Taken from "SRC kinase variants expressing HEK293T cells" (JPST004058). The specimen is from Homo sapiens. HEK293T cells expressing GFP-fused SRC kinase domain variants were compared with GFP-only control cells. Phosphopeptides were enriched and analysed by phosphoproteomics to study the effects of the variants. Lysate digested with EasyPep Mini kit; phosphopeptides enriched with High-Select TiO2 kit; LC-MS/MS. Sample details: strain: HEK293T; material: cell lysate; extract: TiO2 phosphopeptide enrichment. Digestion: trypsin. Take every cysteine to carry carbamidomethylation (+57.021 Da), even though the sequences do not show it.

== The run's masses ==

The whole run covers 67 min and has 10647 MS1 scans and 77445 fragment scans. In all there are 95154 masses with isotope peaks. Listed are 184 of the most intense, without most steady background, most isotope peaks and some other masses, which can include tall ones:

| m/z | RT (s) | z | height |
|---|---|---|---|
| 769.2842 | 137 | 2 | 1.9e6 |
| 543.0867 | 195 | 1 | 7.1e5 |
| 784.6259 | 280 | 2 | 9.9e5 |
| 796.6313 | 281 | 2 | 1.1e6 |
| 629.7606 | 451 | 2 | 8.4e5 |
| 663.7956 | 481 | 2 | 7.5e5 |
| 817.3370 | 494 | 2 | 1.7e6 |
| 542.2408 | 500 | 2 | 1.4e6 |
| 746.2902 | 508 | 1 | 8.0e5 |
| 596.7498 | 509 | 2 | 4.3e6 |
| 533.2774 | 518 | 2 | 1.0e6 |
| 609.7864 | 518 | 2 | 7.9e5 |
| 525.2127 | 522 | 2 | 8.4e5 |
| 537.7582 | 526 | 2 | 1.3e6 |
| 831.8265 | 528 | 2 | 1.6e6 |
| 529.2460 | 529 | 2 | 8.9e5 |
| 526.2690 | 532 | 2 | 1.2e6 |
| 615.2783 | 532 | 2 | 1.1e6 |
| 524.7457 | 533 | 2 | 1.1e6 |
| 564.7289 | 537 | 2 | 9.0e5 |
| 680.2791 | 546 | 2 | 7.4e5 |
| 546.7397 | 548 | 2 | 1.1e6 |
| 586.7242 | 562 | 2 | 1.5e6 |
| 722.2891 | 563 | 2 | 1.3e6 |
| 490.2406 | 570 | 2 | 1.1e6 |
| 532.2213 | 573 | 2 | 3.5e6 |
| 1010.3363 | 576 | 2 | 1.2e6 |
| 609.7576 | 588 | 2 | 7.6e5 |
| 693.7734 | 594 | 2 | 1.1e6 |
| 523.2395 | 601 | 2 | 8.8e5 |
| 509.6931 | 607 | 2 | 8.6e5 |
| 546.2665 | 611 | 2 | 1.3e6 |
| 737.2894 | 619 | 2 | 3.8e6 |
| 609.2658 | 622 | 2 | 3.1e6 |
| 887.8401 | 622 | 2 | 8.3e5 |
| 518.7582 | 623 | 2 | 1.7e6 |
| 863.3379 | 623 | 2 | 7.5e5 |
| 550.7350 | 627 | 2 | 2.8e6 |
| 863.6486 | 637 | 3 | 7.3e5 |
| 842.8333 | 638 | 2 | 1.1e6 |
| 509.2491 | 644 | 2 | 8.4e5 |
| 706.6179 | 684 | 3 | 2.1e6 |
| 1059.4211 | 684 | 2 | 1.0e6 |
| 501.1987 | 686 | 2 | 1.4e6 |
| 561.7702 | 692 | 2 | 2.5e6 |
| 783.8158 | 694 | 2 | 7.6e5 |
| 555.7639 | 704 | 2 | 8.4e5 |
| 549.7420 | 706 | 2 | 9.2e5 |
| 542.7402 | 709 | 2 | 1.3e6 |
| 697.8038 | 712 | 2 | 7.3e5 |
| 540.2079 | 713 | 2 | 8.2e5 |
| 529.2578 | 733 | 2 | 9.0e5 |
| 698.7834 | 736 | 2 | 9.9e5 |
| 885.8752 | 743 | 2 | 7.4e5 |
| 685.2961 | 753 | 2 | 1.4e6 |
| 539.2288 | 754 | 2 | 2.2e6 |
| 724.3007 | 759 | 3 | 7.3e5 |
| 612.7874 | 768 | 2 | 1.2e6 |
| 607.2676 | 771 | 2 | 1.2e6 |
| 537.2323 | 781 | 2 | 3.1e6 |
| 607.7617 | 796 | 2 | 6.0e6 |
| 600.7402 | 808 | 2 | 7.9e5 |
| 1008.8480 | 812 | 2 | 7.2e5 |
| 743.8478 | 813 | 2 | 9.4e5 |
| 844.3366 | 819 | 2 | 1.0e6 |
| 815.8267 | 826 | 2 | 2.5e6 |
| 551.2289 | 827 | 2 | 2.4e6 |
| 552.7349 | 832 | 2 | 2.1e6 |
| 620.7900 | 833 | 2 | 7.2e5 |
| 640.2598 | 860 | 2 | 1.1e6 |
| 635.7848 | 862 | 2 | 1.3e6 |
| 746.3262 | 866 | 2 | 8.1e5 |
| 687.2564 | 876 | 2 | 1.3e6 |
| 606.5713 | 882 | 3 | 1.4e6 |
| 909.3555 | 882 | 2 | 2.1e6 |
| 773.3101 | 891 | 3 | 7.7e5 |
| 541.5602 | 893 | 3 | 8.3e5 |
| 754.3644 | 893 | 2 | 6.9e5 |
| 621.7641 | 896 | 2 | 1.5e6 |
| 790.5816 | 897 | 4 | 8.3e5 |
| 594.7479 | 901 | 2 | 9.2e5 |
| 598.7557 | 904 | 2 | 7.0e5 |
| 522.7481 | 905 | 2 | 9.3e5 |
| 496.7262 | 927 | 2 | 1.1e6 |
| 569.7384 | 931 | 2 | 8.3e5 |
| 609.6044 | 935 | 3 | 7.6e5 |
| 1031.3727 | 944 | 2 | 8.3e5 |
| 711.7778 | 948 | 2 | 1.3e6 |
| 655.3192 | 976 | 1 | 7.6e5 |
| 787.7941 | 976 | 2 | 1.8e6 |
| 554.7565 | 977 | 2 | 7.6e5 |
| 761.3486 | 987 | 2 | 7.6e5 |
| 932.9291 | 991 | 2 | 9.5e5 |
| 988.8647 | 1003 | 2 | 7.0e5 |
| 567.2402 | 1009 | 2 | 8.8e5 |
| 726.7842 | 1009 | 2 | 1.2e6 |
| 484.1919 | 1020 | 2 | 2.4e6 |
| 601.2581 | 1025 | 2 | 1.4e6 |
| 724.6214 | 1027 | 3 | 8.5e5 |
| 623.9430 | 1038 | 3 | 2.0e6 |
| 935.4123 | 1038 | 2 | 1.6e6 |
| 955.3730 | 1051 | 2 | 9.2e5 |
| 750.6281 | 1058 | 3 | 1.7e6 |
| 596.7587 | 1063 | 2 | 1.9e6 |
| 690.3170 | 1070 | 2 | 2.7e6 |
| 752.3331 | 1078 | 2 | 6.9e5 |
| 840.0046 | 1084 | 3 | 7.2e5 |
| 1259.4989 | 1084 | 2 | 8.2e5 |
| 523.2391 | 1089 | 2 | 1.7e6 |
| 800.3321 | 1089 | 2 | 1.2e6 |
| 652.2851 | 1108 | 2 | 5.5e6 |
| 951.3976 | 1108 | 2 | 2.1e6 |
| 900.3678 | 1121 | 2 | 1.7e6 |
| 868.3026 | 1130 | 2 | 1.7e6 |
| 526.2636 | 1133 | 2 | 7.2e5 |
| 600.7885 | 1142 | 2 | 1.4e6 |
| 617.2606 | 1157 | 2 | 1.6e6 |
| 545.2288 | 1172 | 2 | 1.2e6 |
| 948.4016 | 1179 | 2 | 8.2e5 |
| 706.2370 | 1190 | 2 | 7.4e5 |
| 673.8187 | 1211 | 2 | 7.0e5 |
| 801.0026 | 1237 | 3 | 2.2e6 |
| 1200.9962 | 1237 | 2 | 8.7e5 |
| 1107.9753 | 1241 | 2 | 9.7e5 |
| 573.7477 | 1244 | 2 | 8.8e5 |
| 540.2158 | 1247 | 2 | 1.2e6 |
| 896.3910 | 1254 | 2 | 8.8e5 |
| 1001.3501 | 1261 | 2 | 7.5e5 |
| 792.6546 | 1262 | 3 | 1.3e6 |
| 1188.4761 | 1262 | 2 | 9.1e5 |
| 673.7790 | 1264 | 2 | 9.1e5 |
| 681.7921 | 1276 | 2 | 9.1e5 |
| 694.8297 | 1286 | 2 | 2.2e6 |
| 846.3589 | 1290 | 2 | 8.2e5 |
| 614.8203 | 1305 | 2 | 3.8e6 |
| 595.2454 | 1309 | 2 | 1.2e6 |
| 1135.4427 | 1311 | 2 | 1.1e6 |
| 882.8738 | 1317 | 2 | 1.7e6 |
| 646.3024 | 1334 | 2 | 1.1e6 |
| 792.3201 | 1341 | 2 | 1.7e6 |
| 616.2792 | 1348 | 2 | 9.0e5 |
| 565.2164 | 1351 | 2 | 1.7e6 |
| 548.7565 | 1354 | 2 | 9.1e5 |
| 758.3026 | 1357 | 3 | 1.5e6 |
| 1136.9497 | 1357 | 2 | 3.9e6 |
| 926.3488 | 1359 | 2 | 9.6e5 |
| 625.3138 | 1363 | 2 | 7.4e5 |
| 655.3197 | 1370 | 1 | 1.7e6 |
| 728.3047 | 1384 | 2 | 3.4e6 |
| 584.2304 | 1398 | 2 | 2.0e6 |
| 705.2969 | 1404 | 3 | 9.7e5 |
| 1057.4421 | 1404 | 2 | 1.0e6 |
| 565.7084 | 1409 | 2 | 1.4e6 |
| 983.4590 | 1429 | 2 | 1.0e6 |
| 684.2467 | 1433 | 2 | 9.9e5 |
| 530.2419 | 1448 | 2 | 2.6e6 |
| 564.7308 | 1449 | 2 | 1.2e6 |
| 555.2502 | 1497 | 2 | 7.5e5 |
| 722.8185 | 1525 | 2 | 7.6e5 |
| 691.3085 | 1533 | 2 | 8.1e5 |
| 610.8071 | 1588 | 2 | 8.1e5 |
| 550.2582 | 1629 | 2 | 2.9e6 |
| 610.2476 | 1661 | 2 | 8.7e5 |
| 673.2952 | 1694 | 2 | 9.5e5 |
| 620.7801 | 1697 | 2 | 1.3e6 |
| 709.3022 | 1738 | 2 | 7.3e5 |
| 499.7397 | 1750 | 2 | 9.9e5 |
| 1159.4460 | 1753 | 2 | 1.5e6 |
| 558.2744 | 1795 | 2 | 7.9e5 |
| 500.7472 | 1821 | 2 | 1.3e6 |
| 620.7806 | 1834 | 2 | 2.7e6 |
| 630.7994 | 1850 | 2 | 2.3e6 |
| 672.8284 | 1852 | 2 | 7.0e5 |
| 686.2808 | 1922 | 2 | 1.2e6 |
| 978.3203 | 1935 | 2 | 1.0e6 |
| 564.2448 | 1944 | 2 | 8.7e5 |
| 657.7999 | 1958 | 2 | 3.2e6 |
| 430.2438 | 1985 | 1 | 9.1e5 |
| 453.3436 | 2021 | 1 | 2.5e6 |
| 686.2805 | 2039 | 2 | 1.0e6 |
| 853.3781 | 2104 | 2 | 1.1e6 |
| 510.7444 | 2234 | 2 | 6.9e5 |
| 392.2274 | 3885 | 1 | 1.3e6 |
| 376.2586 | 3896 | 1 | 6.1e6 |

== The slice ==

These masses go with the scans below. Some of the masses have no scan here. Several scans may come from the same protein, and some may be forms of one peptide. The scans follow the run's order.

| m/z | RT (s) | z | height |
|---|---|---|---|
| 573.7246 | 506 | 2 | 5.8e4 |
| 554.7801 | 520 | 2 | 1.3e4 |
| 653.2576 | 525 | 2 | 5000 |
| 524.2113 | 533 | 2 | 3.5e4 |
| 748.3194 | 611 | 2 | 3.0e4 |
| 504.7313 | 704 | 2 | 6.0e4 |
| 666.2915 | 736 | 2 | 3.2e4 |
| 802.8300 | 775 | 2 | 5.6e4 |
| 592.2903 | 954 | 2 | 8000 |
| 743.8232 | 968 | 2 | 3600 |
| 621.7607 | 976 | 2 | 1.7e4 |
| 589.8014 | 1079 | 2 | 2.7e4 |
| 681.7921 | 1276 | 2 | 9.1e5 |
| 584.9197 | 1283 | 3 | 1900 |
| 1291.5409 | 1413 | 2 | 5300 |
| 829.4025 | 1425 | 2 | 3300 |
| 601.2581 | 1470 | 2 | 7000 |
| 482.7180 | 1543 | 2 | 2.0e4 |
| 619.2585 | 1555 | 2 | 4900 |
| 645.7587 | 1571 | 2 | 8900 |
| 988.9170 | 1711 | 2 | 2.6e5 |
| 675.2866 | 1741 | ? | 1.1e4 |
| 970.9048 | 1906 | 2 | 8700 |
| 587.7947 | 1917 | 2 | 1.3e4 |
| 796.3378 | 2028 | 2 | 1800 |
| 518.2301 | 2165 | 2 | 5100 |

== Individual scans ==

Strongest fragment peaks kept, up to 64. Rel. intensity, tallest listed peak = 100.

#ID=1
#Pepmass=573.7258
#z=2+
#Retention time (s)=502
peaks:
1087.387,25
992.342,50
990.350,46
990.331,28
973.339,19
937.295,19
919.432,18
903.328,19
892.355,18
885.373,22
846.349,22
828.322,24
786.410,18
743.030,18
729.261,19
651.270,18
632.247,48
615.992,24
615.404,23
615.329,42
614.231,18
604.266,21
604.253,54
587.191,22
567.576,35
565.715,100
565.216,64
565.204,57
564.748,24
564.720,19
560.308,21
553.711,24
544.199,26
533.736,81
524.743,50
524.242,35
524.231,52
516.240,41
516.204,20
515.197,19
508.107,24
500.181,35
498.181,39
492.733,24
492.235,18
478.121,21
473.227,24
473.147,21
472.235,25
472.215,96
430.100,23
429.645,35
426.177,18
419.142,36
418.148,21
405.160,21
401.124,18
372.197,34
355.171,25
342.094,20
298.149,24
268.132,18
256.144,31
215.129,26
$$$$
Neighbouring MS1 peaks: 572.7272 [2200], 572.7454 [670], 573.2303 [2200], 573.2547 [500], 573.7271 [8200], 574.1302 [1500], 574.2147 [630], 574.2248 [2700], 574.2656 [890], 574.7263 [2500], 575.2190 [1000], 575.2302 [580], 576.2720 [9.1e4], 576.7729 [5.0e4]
Ranking:
- RGEECPY[Phospho]R (very strong, 99%)
Protein: Pre-mRNA-splicing factor RBM22 (RBM22, Q9NW64)
Annotation:
- 401.124: y(2)-17
- 418.148: y(2)
- 472.215: b(4)
- 498.181: y(3)-17
- 515.197: y(3)
- 524.743: prec-98(2+)
- 564.720: prec-18(2+)
- 565.216: prec-17(2+)
- 604.253: a(5)
- 614.231: b(5)-18
- 632.247: b(5)
- 990.331: y(7)

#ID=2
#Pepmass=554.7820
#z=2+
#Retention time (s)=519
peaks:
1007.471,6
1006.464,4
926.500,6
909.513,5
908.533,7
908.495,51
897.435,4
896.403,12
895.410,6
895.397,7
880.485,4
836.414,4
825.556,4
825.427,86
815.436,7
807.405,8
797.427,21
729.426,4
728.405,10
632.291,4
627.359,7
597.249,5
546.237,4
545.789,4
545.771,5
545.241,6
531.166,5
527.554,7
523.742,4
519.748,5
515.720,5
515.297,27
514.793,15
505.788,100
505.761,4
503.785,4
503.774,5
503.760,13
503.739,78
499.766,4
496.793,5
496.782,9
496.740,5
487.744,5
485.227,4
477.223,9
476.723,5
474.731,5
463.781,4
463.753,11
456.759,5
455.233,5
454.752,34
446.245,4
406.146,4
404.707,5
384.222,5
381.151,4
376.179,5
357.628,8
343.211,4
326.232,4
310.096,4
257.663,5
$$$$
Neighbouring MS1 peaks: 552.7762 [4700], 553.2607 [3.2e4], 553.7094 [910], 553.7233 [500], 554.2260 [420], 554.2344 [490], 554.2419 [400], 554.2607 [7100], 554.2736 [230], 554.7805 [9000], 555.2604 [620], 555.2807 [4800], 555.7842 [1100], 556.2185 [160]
Ranking:
- T[Phospho]AKEKQAPR (strong, 90%)
Protein: Androglobin (ADGB, Q8N7X0)
Annotation:
- 343.211: y(3)
- 381.151: b(3)
- 505.788: prec-98(2+)
- 545.771: prec-18(2+)
- 728.405: y(6)
- 909.513: y(8)-18

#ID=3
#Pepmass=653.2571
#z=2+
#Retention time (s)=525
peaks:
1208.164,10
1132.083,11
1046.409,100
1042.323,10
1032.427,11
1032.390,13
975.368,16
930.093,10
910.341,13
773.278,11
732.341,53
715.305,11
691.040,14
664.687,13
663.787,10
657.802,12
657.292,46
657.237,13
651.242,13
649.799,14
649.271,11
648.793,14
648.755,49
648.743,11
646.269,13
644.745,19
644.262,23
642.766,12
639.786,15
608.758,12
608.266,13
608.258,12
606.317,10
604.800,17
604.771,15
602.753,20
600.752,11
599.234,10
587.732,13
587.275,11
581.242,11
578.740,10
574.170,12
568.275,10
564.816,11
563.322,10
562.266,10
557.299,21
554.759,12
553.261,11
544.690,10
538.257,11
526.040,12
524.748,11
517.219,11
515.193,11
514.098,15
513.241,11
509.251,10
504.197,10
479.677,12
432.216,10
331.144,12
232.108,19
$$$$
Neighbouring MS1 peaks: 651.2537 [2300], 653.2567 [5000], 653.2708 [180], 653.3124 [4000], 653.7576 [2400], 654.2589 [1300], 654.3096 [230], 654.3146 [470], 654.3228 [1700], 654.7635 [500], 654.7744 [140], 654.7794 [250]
Ranking:
- CVAY[Phospho]NNQSNR (strong, 90%)
Protein: U3 small nucleolar RNA-associated protein 4 homolog (UTP4, Q969X6)
Annotation:
- 232.108: a(2)
- 331.144: b(3)
- 479.677: y(7)-17(2+)
- 515.193: y(8)-17(2+)
- 574.170: b(4)
- 644.745: prec-17(2+)
- 715.305: y(6)-17
- 732.341: y(6)
- 975.368: y(7)
- 1046.409: y(8)

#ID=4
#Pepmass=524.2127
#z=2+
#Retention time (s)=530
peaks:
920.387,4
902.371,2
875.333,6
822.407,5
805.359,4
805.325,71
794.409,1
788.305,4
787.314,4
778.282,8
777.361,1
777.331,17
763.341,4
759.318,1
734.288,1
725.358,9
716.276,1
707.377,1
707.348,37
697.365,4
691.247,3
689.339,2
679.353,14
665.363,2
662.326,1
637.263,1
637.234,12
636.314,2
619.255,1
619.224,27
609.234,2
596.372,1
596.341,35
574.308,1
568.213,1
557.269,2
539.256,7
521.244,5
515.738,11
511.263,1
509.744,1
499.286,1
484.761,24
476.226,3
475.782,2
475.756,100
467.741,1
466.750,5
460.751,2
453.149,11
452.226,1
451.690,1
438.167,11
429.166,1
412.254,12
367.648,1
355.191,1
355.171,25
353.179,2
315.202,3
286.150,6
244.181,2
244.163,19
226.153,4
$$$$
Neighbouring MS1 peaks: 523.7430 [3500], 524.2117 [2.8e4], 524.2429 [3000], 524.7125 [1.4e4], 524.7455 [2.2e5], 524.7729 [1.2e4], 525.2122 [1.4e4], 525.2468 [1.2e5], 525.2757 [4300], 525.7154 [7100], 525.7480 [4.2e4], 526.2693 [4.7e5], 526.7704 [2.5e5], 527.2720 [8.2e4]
Ranking:
- TAPSGSEY[Phospho]R (moderate, 80%)
- TAPSGS[Phospho]EYR (very weak, 5%)
Localization is not certain.
Protein: Pleiotropic regulator 1 (PLRG1, O43660)
Annotation, assuming the first:
- 429.166: y(7)-18(2+)
- 438.167: y(7)(2+)
- 691.247: y(5)
- 778.282: y(6)
- 875.333: y(7)

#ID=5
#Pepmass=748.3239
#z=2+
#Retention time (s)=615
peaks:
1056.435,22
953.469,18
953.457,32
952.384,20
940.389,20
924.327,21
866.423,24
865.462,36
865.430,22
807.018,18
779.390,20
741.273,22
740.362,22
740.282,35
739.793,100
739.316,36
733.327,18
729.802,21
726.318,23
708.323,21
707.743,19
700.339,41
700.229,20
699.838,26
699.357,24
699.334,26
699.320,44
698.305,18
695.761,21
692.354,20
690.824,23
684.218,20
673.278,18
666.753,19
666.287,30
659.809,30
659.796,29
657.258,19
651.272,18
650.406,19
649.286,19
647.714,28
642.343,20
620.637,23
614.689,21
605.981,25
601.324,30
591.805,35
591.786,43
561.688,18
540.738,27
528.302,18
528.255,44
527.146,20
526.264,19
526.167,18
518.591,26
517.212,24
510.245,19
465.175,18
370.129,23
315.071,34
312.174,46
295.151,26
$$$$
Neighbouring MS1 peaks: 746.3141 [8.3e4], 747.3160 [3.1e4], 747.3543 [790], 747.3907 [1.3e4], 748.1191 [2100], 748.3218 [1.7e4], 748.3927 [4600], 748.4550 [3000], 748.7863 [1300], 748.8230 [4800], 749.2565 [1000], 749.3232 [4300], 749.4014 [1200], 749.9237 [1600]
Ranking:
- AY[Phospho]TQSSHLSEHR (weak, 60%)
- AYTQS[Phospho]SHLSEHR (very weak, 25%)
Localization is not certain.
Protein: Zinc finger protein 195 (ZNF195, O14628)
Annotation, assuming the first:
- 295.151: y(2)-17
- 312.174: y(2)
- 315.071: b(2)
- 510.245: y(4)-18
- 526.167: b(4)-18
- 527.146: b(4)-17
- 528.255: y(4)
- 699.334: prec-98(2+)
- 699.838: prec-98(2+) M+1
- 700.229: b(6)-18
- 700.339: prec-98(2+) M+2
- 739.316: prec-18(2+)
- 739.793: prec-17(2+)
- 865.430: y(7)

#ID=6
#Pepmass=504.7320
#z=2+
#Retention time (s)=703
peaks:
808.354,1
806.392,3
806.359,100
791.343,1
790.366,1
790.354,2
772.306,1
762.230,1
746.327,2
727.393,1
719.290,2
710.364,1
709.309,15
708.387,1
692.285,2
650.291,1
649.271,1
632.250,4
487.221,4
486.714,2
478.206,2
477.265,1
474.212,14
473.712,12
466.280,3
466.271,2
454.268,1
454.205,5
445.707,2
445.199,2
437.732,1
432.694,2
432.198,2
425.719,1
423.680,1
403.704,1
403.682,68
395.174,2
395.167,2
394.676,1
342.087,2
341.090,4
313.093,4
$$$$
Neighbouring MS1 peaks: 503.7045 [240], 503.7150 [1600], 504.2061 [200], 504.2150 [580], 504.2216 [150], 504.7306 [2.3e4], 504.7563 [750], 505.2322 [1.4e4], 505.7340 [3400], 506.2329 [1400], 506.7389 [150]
Ranking:
- TTPY[Phospho]YKR (moderate, 80%)
- TTPYY[Phospho]KR (very weak, 15%)
Localization is not certain.
Protein: Pre-mRNA-splicing factor RBM22 (RBM22, Q9NW64)
Annotation, assuming the first:
- 313.093: int. PY[Phospho]-28
- 341.090: int. PY[Phospho]
- 395.167: y(5)-17(2+)
- 403.682: y(5)(2+)
- 445.199: y(6)-18(2+)
- 454.205: y(6)(2+)
- 466.280: y(3)
- 632.250: int. PY[Phospho]YK
- 692.285: y(4)-17
- 709.309: y(4)
- 806.359: y(5)

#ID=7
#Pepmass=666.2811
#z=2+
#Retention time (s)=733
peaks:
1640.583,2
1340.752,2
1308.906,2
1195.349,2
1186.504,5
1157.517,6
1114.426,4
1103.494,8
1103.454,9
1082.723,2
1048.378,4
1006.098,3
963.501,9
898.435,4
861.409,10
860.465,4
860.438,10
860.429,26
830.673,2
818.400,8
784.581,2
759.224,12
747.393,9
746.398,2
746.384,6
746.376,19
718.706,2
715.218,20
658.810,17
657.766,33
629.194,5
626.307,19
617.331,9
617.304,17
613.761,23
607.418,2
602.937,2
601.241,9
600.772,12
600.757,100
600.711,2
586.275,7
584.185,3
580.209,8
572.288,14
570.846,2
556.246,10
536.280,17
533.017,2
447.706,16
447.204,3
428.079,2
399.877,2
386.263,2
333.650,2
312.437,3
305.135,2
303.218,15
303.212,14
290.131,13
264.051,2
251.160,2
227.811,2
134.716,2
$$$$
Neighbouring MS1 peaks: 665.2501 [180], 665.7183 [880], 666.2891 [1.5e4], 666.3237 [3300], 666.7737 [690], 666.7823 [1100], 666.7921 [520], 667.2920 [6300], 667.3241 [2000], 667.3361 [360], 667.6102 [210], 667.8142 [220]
Ranking:
- MPY[Phospho]NEAENKR (very strong, 99%)
Protein: tRNA dimethylallyltransferase (TRIT1, Q9H3H1)
Annotation:
- 303.212: y(2)
- 600.757: y(9)(2+)
- 617.331: y(5)
- 657.766: prec-17(2+)
- 715.218: b(5)
- 746.376: y(6)
- 860.429: y(7)
- 1103.454: y(8)

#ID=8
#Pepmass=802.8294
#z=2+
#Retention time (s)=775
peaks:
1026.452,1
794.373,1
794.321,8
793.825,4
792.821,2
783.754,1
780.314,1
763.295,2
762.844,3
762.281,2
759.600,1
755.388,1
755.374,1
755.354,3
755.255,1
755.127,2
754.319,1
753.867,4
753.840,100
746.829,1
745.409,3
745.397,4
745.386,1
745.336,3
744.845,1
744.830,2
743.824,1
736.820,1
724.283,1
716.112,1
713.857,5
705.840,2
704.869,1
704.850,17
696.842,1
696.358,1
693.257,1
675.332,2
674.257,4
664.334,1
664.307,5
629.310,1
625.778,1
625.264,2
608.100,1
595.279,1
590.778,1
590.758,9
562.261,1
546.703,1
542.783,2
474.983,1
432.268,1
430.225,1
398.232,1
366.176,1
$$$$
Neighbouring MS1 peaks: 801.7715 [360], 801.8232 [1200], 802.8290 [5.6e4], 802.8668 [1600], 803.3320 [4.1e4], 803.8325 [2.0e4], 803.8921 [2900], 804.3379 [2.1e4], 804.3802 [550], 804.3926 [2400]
Ranking:
- ASVS[Phospho]GPNS[Phospho]PSETRR (strong, 85%)
Protein: E3 ubiquitin-protein ligase Midline-1 (MID1, O15344)
Annotation:
- 432.268: y(3)
- 590.758: y(10)(2+)
- 595.279: b(7)-98
- 625.264: y(11)-98(2+)
- 674.257: y(11)(2+)
- 693.257: b(7)
- 745.397: y(6)
- 753.840: prec-98(2+)
- 762.281: b(8)-98
- 793.825: prec-18(2+)
- 794.321: prec-17(2+)
- 1026.452: y(8)

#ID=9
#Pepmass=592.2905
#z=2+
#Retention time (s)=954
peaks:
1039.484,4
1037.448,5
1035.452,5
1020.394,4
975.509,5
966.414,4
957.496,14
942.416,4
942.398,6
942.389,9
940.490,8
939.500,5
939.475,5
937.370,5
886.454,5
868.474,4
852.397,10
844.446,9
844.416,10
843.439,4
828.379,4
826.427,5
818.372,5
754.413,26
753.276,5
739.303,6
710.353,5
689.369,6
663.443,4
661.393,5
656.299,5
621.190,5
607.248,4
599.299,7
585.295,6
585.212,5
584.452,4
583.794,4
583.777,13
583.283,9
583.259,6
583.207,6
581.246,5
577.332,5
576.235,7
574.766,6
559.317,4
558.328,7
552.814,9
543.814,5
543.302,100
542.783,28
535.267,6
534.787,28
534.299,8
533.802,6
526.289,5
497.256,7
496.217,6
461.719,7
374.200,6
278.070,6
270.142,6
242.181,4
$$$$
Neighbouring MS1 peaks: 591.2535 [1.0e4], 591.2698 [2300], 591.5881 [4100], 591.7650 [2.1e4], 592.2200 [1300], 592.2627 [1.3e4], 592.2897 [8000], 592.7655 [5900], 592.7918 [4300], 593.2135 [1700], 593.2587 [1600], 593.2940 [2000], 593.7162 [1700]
Ranking:
- KLS[Phospho]SENLNAK (weak, 60%)
- KLSS[Phospho]ENLNAK (very weak, 35%)
Localization is not certain.
Protein: DNA cross-link repair 1A protein (DCLRE1A, Q6PJP8)
Annotation, assuming the first:
- 496.217: b(4)
- 543.302: prec-98(2+)
- 559.317: y(5)
- 583.283: prec-18(2+)
- 583.777: prec-17(2+)
- 607.248: b(5)-18
- 739.303: b(6)
- 754.413: b(7)-98
- 844.416: y(8)-98
- 852.397: b(7)
- 939.500: b(9)-98
- 942.389: y(8)
- 957.496: y(9)-98
- 966.414: b(8)
- 1037.448: b(9)

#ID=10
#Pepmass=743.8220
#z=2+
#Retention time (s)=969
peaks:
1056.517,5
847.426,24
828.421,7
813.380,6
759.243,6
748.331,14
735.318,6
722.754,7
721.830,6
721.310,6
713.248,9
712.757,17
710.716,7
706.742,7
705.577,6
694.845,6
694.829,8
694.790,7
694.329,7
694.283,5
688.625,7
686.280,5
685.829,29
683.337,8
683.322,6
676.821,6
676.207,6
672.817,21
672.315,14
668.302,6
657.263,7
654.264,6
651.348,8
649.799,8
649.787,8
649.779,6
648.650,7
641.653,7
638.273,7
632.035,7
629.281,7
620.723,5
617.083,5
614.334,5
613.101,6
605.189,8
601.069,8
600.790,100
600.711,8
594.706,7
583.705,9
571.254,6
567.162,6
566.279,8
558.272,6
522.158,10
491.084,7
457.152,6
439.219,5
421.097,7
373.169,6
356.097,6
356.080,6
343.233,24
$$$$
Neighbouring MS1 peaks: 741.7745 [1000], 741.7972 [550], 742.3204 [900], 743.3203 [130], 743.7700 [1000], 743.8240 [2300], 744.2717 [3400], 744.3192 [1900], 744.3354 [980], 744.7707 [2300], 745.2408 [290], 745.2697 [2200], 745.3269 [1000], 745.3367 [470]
Ranking:
- STS[Phospho]PSTSSEAEPVK (weak, 55%)
Protein: Isoform 2 of Serine/threonine-protein kinase MRCK alpha (CDC42BPA, Q5VT25-2), if the peptide is right
Annotation:
- 343.233: y(3)
- 356.080: b(3)
- 373.169: int. PSTS
- 522.158: b(5)-18
- 566.279: y(11)(2+)
- 600.790: y(12)-98(2+)
- 649.779: y(12)(2+)
- 694.829: prec-98(2+)
- 735.318: prec-17(2+)
- 828.421: y(8)-18

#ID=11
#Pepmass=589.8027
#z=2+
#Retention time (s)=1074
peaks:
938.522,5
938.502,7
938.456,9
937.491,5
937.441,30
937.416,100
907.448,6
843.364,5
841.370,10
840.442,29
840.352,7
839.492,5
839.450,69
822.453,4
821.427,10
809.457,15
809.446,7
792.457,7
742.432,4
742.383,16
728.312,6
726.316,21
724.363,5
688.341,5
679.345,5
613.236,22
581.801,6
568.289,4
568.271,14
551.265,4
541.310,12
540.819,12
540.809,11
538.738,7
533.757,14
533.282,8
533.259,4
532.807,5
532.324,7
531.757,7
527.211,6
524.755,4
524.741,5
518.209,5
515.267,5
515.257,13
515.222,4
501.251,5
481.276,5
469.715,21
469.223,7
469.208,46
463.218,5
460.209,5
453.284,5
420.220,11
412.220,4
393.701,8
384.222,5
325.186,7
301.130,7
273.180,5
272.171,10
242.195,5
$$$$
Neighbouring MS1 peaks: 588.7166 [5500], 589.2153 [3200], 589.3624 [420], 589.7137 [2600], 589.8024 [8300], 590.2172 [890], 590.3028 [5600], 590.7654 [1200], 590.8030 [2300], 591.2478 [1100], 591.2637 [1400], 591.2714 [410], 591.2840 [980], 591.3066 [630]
Ranking:
- IKPNLSSS[Phospho]PR (strong, 90%)
- IKPNLSS[Phospho]SPR (very weak, 5%)
Localization is not certain.
Protein: Isoform 3 of Ligand-dependent corepressor (LCOR, Q96JN0-3)
Annotation, assuming the first:
- 272.171: y(2)
- 325.186: int. PNL
- 412.220: int. PNLS
- 420.220: y(8)-98(2+)
- 453.284: b(4)
- 460.209: y(8)-18(2+)
- 469.208: y(8)(2+)
- 515.257: y(5)-98
- 524.741: y(9)-17(2+)
- 533.259: y(9)(2+)
- 540.809: prec-98(2+)
- 541.310: prec-98(2+) M+1
- 613.236: y(5)
- 726.316: y(6)
- 742.383: y(7)-98
- 809.446: b(8)-98
- 839.450: y(8)-98
- 840.352: y(7)
- 937.416: y(8)

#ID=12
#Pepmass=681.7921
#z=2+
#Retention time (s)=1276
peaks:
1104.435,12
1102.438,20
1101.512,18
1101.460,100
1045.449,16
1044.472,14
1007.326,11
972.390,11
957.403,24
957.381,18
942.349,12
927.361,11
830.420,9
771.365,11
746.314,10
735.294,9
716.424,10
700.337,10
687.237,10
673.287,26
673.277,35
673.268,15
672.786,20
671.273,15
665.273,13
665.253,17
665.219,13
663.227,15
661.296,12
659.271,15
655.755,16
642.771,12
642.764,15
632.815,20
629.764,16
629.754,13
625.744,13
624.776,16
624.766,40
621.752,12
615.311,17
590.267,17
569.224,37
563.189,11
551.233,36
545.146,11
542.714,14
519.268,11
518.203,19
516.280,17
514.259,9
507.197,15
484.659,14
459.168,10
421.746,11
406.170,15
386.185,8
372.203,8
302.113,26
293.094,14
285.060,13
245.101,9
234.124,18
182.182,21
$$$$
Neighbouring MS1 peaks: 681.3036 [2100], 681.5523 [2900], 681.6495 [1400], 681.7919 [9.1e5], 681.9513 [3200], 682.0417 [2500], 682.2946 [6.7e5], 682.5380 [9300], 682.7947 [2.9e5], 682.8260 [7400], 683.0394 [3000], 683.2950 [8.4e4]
Ranking:
- NFGSY[Phospho]VTHETK (strong, 95%)
Protein: Dynein light chain 1, cytoplasmic (DYNLL1, P63167) (or a close relative)
Annotation:
- 234.124: a(2)
- 302.113: b(3)-17
- 406.170: b(4)
- 514.259: y(4)
- 542.714: y(9)-17(2+)
- 551.233: y(9)(2+)
- 615.311: y(5)
- 624.766: y(10)(2+)
- 672.786: prec-18(2+)
- 673.277: prec-17(2+)
- 673.287: prec-18(2+) M+1
- 957.403: y(7)
- 1101.460: y(9)

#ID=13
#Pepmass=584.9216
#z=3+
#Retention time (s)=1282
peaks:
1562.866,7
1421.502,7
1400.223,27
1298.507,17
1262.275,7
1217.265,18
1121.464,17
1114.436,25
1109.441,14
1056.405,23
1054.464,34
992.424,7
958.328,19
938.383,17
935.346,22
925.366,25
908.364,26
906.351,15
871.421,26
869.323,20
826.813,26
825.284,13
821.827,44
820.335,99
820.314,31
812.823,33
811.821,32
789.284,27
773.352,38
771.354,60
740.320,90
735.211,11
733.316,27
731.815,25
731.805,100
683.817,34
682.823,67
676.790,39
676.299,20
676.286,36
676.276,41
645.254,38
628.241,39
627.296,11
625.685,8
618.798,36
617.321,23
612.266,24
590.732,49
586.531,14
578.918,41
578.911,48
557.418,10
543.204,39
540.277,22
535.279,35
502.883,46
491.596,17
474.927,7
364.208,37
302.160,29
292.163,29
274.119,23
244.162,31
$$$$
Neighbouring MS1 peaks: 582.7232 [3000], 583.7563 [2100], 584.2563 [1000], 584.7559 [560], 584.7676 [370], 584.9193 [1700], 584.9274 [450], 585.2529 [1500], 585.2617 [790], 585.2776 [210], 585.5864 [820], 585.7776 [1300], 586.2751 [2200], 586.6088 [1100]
Ranking:
- LCQSRPY[Phospho]ETIT[Phospho]PK (weak, 60%)
- LCQSRPY[Phospho]ET[Phospho]ITPK (very weak, 25%)
Localization is not certain.
Protein: Zinc finger protein 318 (ZNF318, Q5VUA4)
Annotation, assuming the first:
- 244.162: y(2)
- 274.119: b(2)
- 578.918: prec-18(3+)
- 627.296: b(5)-18
- 676.286: y(10)(2+)
- 676.790: y(10)(2+) M+1
- 731.805: y(11)-17(2+)
- 740.320: y(11)(2+)
- 771.354: y(12)-98(2+)
- 811.821: y(12)-17(2+)
- 820.335: y(12)(2+)
- 1114.436: b(8)

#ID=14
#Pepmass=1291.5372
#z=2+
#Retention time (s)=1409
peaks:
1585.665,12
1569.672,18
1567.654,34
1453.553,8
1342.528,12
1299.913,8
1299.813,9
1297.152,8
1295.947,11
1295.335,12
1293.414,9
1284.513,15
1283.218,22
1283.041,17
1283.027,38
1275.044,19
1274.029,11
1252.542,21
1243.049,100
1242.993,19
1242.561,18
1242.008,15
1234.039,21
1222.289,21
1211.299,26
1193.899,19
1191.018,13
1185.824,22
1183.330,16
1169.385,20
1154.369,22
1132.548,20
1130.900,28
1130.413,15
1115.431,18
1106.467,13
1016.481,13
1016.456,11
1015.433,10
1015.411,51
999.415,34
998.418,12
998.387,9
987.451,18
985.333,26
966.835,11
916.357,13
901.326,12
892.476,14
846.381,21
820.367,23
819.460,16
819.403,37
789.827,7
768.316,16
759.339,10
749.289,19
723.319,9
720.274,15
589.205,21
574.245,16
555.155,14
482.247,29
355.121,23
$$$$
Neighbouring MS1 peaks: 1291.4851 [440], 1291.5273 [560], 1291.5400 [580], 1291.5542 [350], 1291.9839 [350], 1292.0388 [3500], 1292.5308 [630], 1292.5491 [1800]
Ranking:
- QENCGAQQVPAGPGTST[Phospho]PPSS[Phospho]PVR (very weak, 20%)
- QENCGAQQVPAGPGTS[Phospho]TPPSS[Phospho]PVR (very weak, 10%)
- QENCGAQQVPAGPGTSTPPS[Phospho]S[Phospho]PVR (very weak, 5%)
- QENCGAQQVPAGPGTST[Phospho]PPS[Phospho]SPVR (very weak, 5%)
Localization is not certain.
Protein: tRNA-dihydrouridine(47) synthase [NAD(P)(+)]-like (DUS3L, Q96G46), if the peptide is right
Annotation, assuming the first:
- 355.121: b(3)-17
- 589.205: b(5)
- 916.357: b(8)
- 998.387: b(9)-17
- 1015.433: b(9)
- 1242.561: prec-98(2+)
- 1283.027: prec-17(2+)
- 1342.528: y(12)
- 1453.553: y(14)-17
- 1567.654: y(15)

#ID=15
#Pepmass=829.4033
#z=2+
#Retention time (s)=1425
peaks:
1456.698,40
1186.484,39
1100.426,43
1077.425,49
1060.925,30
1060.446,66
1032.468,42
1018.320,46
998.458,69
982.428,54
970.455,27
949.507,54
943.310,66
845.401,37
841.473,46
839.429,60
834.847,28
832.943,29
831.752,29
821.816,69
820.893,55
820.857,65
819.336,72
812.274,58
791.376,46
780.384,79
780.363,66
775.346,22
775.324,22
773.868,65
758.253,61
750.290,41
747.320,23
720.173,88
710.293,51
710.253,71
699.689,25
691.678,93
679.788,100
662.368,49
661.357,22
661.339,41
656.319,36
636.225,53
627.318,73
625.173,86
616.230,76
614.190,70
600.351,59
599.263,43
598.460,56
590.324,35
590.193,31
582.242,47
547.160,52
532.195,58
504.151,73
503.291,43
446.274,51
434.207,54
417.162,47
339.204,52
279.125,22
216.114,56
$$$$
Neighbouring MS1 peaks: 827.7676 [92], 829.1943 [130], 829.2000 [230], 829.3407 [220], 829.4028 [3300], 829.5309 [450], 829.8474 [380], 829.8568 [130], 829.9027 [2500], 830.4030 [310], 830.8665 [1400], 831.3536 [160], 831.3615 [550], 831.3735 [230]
Ranking:
- PLQY[Phospho]QSTVASGTVAR (moderate, 70%)
- PLQYQS[Phospho]TVASGTVAR (very weak, 5%)
Localization is not certain.
Protein: Nucleolar GTP-binding protein 2 (GNL2, Q13823), if the peptide is right
Annotation, assuming the first:
- 339.204: b(3)
- 446.274: y(4)
- 503.291: y(5)
- 582.242: b(4)
- 590.324: y(6)
- 661.357: y(7)
- 710.293: b(5)
- 820.893: prec-17(2+)

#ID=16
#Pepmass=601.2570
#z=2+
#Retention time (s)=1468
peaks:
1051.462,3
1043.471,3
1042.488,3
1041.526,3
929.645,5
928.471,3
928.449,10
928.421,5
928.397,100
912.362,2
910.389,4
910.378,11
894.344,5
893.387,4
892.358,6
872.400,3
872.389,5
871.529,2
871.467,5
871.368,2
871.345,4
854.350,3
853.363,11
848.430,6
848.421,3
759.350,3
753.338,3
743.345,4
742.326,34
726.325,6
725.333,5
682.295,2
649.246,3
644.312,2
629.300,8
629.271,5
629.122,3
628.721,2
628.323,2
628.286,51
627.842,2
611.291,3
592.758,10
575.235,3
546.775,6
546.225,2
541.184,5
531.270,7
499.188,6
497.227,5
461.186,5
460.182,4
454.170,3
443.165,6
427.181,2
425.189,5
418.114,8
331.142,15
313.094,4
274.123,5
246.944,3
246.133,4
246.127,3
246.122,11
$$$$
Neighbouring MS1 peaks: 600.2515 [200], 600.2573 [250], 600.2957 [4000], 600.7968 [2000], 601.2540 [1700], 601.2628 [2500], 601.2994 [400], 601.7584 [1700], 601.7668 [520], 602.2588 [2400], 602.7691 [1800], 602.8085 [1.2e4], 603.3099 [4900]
Ranking:
- CLGENPY[Phospho]IR (very strong, 98%)
Protein: Pre-mRNA-splicing factor RBM22 (RBM22, Q9NW64)
Annotation:
- 246.127: a(2)
- 274.123: b(2)
- 331.142: b(3)
- 427.181: y(6)-18(2+)
- 454.170: int. PY[Phospho]I
- 460.182: b(4)
- 628.286: y(4)
- 742.326: y(5)
- 853.363: y(6)-18
- 854.350: y(6)-17
- 871.368: y(6)
- 910.378: y(7)-18
- 928.397: y(7)

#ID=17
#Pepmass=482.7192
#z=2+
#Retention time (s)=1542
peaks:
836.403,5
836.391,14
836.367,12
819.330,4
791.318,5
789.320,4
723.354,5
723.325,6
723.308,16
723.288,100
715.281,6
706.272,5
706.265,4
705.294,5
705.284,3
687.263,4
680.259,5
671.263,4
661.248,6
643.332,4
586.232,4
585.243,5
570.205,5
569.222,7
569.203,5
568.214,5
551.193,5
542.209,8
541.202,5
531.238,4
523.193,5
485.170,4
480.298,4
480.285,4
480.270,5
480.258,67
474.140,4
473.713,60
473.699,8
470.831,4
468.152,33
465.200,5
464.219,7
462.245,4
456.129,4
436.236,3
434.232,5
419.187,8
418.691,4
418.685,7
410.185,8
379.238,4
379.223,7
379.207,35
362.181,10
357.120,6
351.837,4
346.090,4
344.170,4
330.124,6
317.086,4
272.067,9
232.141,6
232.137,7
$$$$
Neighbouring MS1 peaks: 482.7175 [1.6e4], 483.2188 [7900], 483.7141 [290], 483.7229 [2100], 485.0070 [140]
Ranking:
- QLY[Phospho]TFGR (very strong, 99%)
Protein: Tuftelin-interacting protein 11 (TFIP11, Q9UBB9)
Annotation:
- 232.141: y(2)
- 357.120: int. LY[Phospho]
- 362.181: y(3)-17
- 379.207: y(3)
- 418.691: y(6)(2+)
- 462.245: y(4)-18
- 468.152: b(3)-17
- 473.713: prec-18(2+)
- 480.258: y(4)
- 485.170: b(3)
- 568.214: b(4)-18
- 569.203: b(4)-17
- 586.232: b(4)
- 705.284: y(5)-18
- 706.265: y(5)-17
- 715.281: b(5)-18
- 723.288: y(5)
- 819.330: y(6)-17
- 836.367: y(6)

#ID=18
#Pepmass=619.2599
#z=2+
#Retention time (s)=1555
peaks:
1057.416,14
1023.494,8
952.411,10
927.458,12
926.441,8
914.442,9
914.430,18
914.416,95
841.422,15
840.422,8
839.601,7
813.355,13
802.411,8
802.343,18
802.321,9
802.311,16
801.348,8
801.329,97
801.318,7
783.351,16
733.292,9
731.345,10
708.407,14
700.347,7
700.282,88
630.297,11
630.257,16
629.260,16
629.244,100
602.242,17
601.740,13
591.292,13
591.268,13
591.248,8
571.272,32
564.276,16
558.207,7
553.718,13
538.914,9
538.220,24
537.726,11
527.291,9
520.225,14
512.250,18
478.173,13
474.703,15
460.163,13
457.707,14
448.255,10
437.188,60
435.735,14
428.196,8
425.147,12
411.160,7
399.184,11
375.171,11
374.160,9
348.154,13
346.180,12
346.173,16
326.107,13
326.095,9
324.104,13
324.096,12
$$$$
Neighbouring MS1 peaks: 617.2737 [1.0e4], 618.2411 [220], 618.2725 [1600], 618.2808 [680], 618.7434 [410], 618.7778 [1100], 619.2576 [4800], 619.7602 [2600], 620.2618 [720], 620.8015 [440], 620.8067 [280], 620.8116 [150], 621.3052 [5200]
Ranking:
- YCLTAPNY[Phospho]R (very strong, 99%)
Protein: Transcription initiation factor TFIID subunit 9 (TAF9, Q16594) (or a close relative)
Annotation:
- 324.104: b(2)
- 375.171: int. CLT
- 437.188: b(3)
- 457.707: y(7)(2+)
- 520.225: b(4)-18
- 537.726: y(8)(2+)
- 591.268: b(5)-18
- 629.244: y(4)
- 700.282: y(5)
- 801.329: y(6)
- 914.416: y(7)
- 1057.416: y(8)-17

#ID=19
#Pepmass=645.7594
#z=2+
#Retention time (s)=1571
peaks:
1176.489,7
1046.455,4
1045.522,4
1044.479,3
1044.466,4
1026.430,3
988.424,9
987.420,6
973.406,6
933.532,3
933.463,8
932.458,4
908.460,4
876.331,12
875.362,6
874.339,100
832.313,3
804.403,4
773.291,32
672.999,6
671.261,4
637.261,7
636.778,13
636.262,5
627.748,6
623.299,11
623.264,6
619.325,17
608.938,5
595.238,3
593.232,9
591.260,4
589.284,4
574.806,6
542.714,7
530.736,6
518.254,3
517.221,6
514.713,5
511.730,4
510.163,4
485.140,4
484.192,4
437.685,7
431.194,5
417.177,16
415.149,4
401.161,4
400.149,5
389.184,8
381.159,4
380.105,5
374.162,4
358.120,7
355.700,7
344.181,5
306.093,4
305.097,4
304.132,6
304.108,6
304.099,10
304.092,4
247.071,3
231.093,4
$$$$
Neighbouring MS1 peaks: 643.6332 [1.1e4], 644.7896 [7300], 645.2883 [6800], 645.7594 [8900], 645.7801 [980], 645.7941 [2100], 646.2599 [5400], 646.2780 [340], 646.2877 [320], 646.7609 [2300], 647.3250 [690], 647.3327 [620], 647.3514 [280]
Ranking:
- DMGITEY[Phospho]EPR (strong, 90%)
Protein: Transcription initiation factor TFIID subunit 9 (TAF9, Q16594) (or a close relative)
Annotation:
- 247.071: b(2)
- 304.099: b(3)
- 344.181: int. ITE
- 389.184: a(4)
- 417.177: b(4)
- 773.291: y(5)
- 874.339: y(6)
- 987.420: y(7)
- 1026.430: y(8)-18

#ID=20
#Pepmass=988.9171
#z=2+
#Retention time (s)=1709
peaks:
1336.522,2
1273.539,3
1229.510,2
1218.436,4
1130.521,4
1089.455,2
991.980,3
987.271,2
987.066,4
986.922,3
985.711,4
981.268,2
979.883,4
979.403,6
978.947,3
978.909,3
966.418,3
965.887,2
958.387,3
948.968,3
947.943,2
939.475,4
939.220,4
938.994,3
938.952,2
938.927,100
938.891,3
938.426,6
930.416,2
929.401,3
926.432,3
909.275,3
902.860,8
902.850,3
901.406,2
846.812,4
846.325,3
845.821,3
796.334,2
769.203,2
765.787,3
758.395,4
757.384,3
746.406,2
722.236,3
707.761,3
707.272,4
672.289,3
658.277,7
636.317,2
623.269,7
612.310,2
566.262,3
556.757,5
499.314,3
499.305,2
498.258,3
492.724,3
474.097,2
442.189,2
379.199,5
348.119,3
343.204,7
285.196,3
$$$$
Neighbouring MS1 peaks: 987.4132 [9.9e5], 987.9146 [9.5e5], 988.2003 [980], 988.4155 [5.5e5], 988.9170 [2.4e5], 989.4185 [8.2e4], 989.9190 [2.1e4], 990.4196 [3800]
Ranking:
- IRGMSNCS[Phospho]MTPMTSAPR (very weak, 25%)
- IRGMSNCSMT[Phospho]PMTSAPR (very weak, 20%)
- IRGMS[Phospho]NCSMTPMTSAPR (very weak, 15%)
Localization is not certain.
Protein: Uncharacterized protein C12orf54 (C12orf54, Q6X4T0), if the peptide is right
Annotation, assuming the first:
- 343.204: y(3)
- 707.761: y(12)-18(2+)
- 765.787: b(13)-17(2+)
- 845.821: y(15)-17(2+)
- 846.325: y(15)-17(2+) M+1
- 1218.436: b(10)

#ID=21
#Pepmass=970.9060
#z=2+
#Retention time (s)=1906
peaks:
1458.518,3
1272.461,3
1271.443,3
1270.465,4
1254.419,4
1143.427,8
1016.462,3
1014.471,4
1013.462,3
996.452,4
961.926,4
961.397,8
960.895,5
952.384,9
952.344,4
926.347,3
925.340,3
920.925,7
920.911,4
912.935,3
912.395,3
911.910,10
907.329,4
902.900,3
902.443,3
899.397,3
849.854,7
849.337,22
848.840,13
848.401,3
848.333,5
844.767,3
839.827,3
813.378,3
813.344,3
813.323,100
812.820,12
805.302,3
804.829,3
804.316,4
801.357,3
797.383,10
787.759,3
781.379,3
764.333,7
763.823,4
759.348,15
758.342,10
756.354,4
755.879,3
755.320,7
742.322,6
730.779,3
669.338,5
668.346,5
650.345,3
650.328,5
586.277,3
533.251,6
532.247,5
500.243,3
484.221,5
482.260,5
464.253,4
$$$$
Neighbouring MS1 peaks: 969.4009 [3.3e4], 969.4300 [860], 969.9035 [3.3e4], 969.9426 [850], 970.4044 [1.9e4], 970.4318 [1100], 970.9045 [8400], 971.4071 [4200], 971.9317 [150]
Ranking: no reliable match

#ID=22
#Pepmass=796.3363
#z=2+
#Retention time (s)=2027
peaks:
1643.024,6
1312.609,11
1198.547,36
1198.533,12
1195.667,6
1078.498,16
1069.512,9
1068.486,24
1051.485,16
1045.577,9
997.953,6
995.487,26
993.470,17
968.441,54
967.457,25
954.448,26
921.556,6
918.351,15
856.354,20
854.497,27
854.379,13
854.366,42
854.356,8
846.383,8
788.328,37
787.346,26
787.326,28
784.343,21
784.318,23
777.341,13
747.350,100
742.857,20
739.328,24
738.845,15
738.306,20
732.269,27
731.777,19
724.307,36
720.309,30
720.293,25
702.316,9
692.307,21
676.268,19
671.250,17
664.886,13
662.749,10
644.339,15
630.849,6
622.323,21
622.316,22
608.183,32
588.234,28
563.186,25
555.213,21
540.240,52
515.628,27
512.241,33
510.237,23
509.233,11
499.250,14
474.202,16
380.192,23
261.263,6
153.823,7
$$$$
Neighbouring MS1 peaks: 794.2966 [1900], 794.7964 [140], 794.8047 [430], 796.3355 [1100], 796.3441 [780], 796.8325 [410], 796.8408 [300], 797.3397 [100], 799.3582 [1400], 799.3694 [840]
Ranking:
- S[Phospho]GGIETIANEYSDR (strong, 85%)
Protein: Heat shock 70 kDa protein 4L (HSPA4L, O95757)
Annotation:
- 540.240: y(4)
- 720.293: b(7)-18
- 738.306: b(7)
- 747.350: prec-98(2+)
- 787.326: prec-18(2+)
- 854.366: y(7)
- 954.448: b(10)-98
- 967.457: y(8)
- 1051.485: y(9)-17
- 1068.486: y(9)

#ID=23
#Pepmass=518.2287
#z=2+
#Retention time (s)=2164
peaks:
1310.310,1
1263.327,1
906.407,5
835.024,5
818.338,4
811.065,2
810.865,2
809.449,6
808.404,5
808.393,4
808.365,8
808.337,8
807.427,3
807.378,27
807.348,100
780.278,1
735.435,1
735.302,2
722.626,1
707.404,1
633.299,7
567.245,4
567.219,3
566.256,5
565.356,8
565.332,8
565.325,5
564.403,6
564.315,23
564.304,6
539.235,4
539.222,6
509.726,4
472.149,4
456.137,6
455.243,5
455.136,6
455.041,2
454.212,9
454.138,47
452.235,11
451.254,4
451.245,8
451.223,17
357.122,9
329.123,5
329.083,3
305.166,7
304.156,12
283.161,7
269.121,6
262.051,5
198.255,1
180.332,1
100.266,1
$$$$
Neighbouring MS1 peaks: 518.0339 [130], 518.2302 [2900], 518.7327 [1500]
Ranking:
- EVY[Phospho]LFER (strong, 90%)
Protein: Vacuolar protein sorting-associated protein 45 (VPS45, Q9NRW7)
Annotation:
- 304.156: y(2)
- 329.123: int. Y[Phospho]L-28
- 357.122: int. Y[Phospho]L
- 451.223: y(3)
- 454.138: b(3)-18
- 472.149: b(3)
- 509.726: prec-17(2+)
- 564.315: y(4)
- 567.219: b(4)-18
- 807.348: y(5)
- 906.407: y(6)

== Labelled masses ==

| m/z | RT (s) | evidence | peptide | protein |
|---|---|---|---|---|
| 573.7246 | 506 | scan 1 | RGEECPY[Phospho]R | RBM22 |
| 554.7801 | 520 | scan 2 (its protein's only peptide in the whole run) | T[Phospho]AKEKQAPR | ADGB (rests on one peptide) |
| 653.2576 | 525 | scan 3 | CVAY[Phospho]NNQSNR | UTP4 |
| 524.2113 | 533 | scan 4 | TAPSGSEY[Phospho]R (site uncertain) | PLRG1 |
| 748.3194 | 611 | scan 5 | AY[Phospho]TQSSHLSEHR (site uncertain) | ZNF195 |
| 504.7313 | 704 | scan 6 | TTPY[Phospho]YKR (site uncertain) | RBM22 |
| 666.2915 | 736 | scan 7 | MPY[Phospho]NEAENKR | TRIT1 |
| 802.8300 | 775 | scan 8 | ASVS[Phospho]GPNS[Phospho]PSETRR | MID1 |
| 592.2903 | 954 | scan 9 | KLS[Phospho]SENLNAK (site uncertain) | DCLRE1A |
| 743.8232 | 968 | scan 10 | STS[Phospho]PSTSSEAEPVK (uncertain) | CDC42BPA, if the peptide is right |
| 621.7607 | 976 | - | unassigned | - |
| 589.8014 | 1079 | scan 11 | IKPNLSSS[Phospho]PR (site uncertain) | LCOR |
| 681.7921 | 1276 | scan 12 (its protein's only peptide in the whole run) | NFGSY[Phospho]VTHETK | DYNLL1 (or a close relative) (rests on one peptide) |
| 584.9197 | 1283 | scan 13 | LCQSRPY[Phospho]ETIT[Phospho]PK (site uncertain) | ZNF318 |
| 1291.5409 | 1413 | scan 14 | QENCGAQQVPAGPGTST[Phospho]PPSS[Phospho]PVR (only a guess) | DUS3L, if the peptide is right |
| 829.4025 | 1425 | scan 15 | PLQY[Phospho]QSTVASGTVAR (uncertain) | GNL2, if the peptide is right |
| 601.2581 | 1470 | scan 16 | CLGENPY[Phospho]IR | RBM22 |
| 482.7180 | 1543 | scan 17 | QLY[Phospho]TFGR | TFIP11 |
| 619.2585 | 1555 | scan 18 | YCLTAPNY[Phospho]R | TAF9 (or a close relative) |
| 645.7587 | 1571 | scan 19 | DMGITEY[Phospho]EPR | TAF9 (or a close relative) |
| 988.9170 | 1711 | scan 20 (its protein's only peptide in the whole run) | IRGMSNCS[Phospho]MTPMTSAPR (only a guess) | C12orf54, if the peptide is right (rests on one peptide) |
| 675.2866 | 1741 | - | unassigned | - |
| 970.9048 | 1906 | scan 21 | unassigned | - |
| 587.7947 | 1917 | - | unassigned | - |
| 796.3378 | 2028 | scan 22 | S[Phospho]GGIETIANEYSDR | HSPA4L |
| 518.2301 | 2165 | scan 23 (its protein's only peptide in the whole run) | EVY[Phospho]LFER | VPS45 (rests on one peptide) |

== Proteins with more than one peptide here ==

- Scans 1, 6 and 16: 3 peptides of Pre-mRNA-splicing factor RBM22 (RBM22, Q9NW64). These scans cover residues 27-35, 153-159 and 175-182 of its 420 residues.
- Scans 18 and 19: 2 peptides of Transcription initiation factor TFIID subunit 9 (TAF9, Q16594). These scans cover residues 25-34 and 120-128 of its 264 residues. Each could also come from a close relative.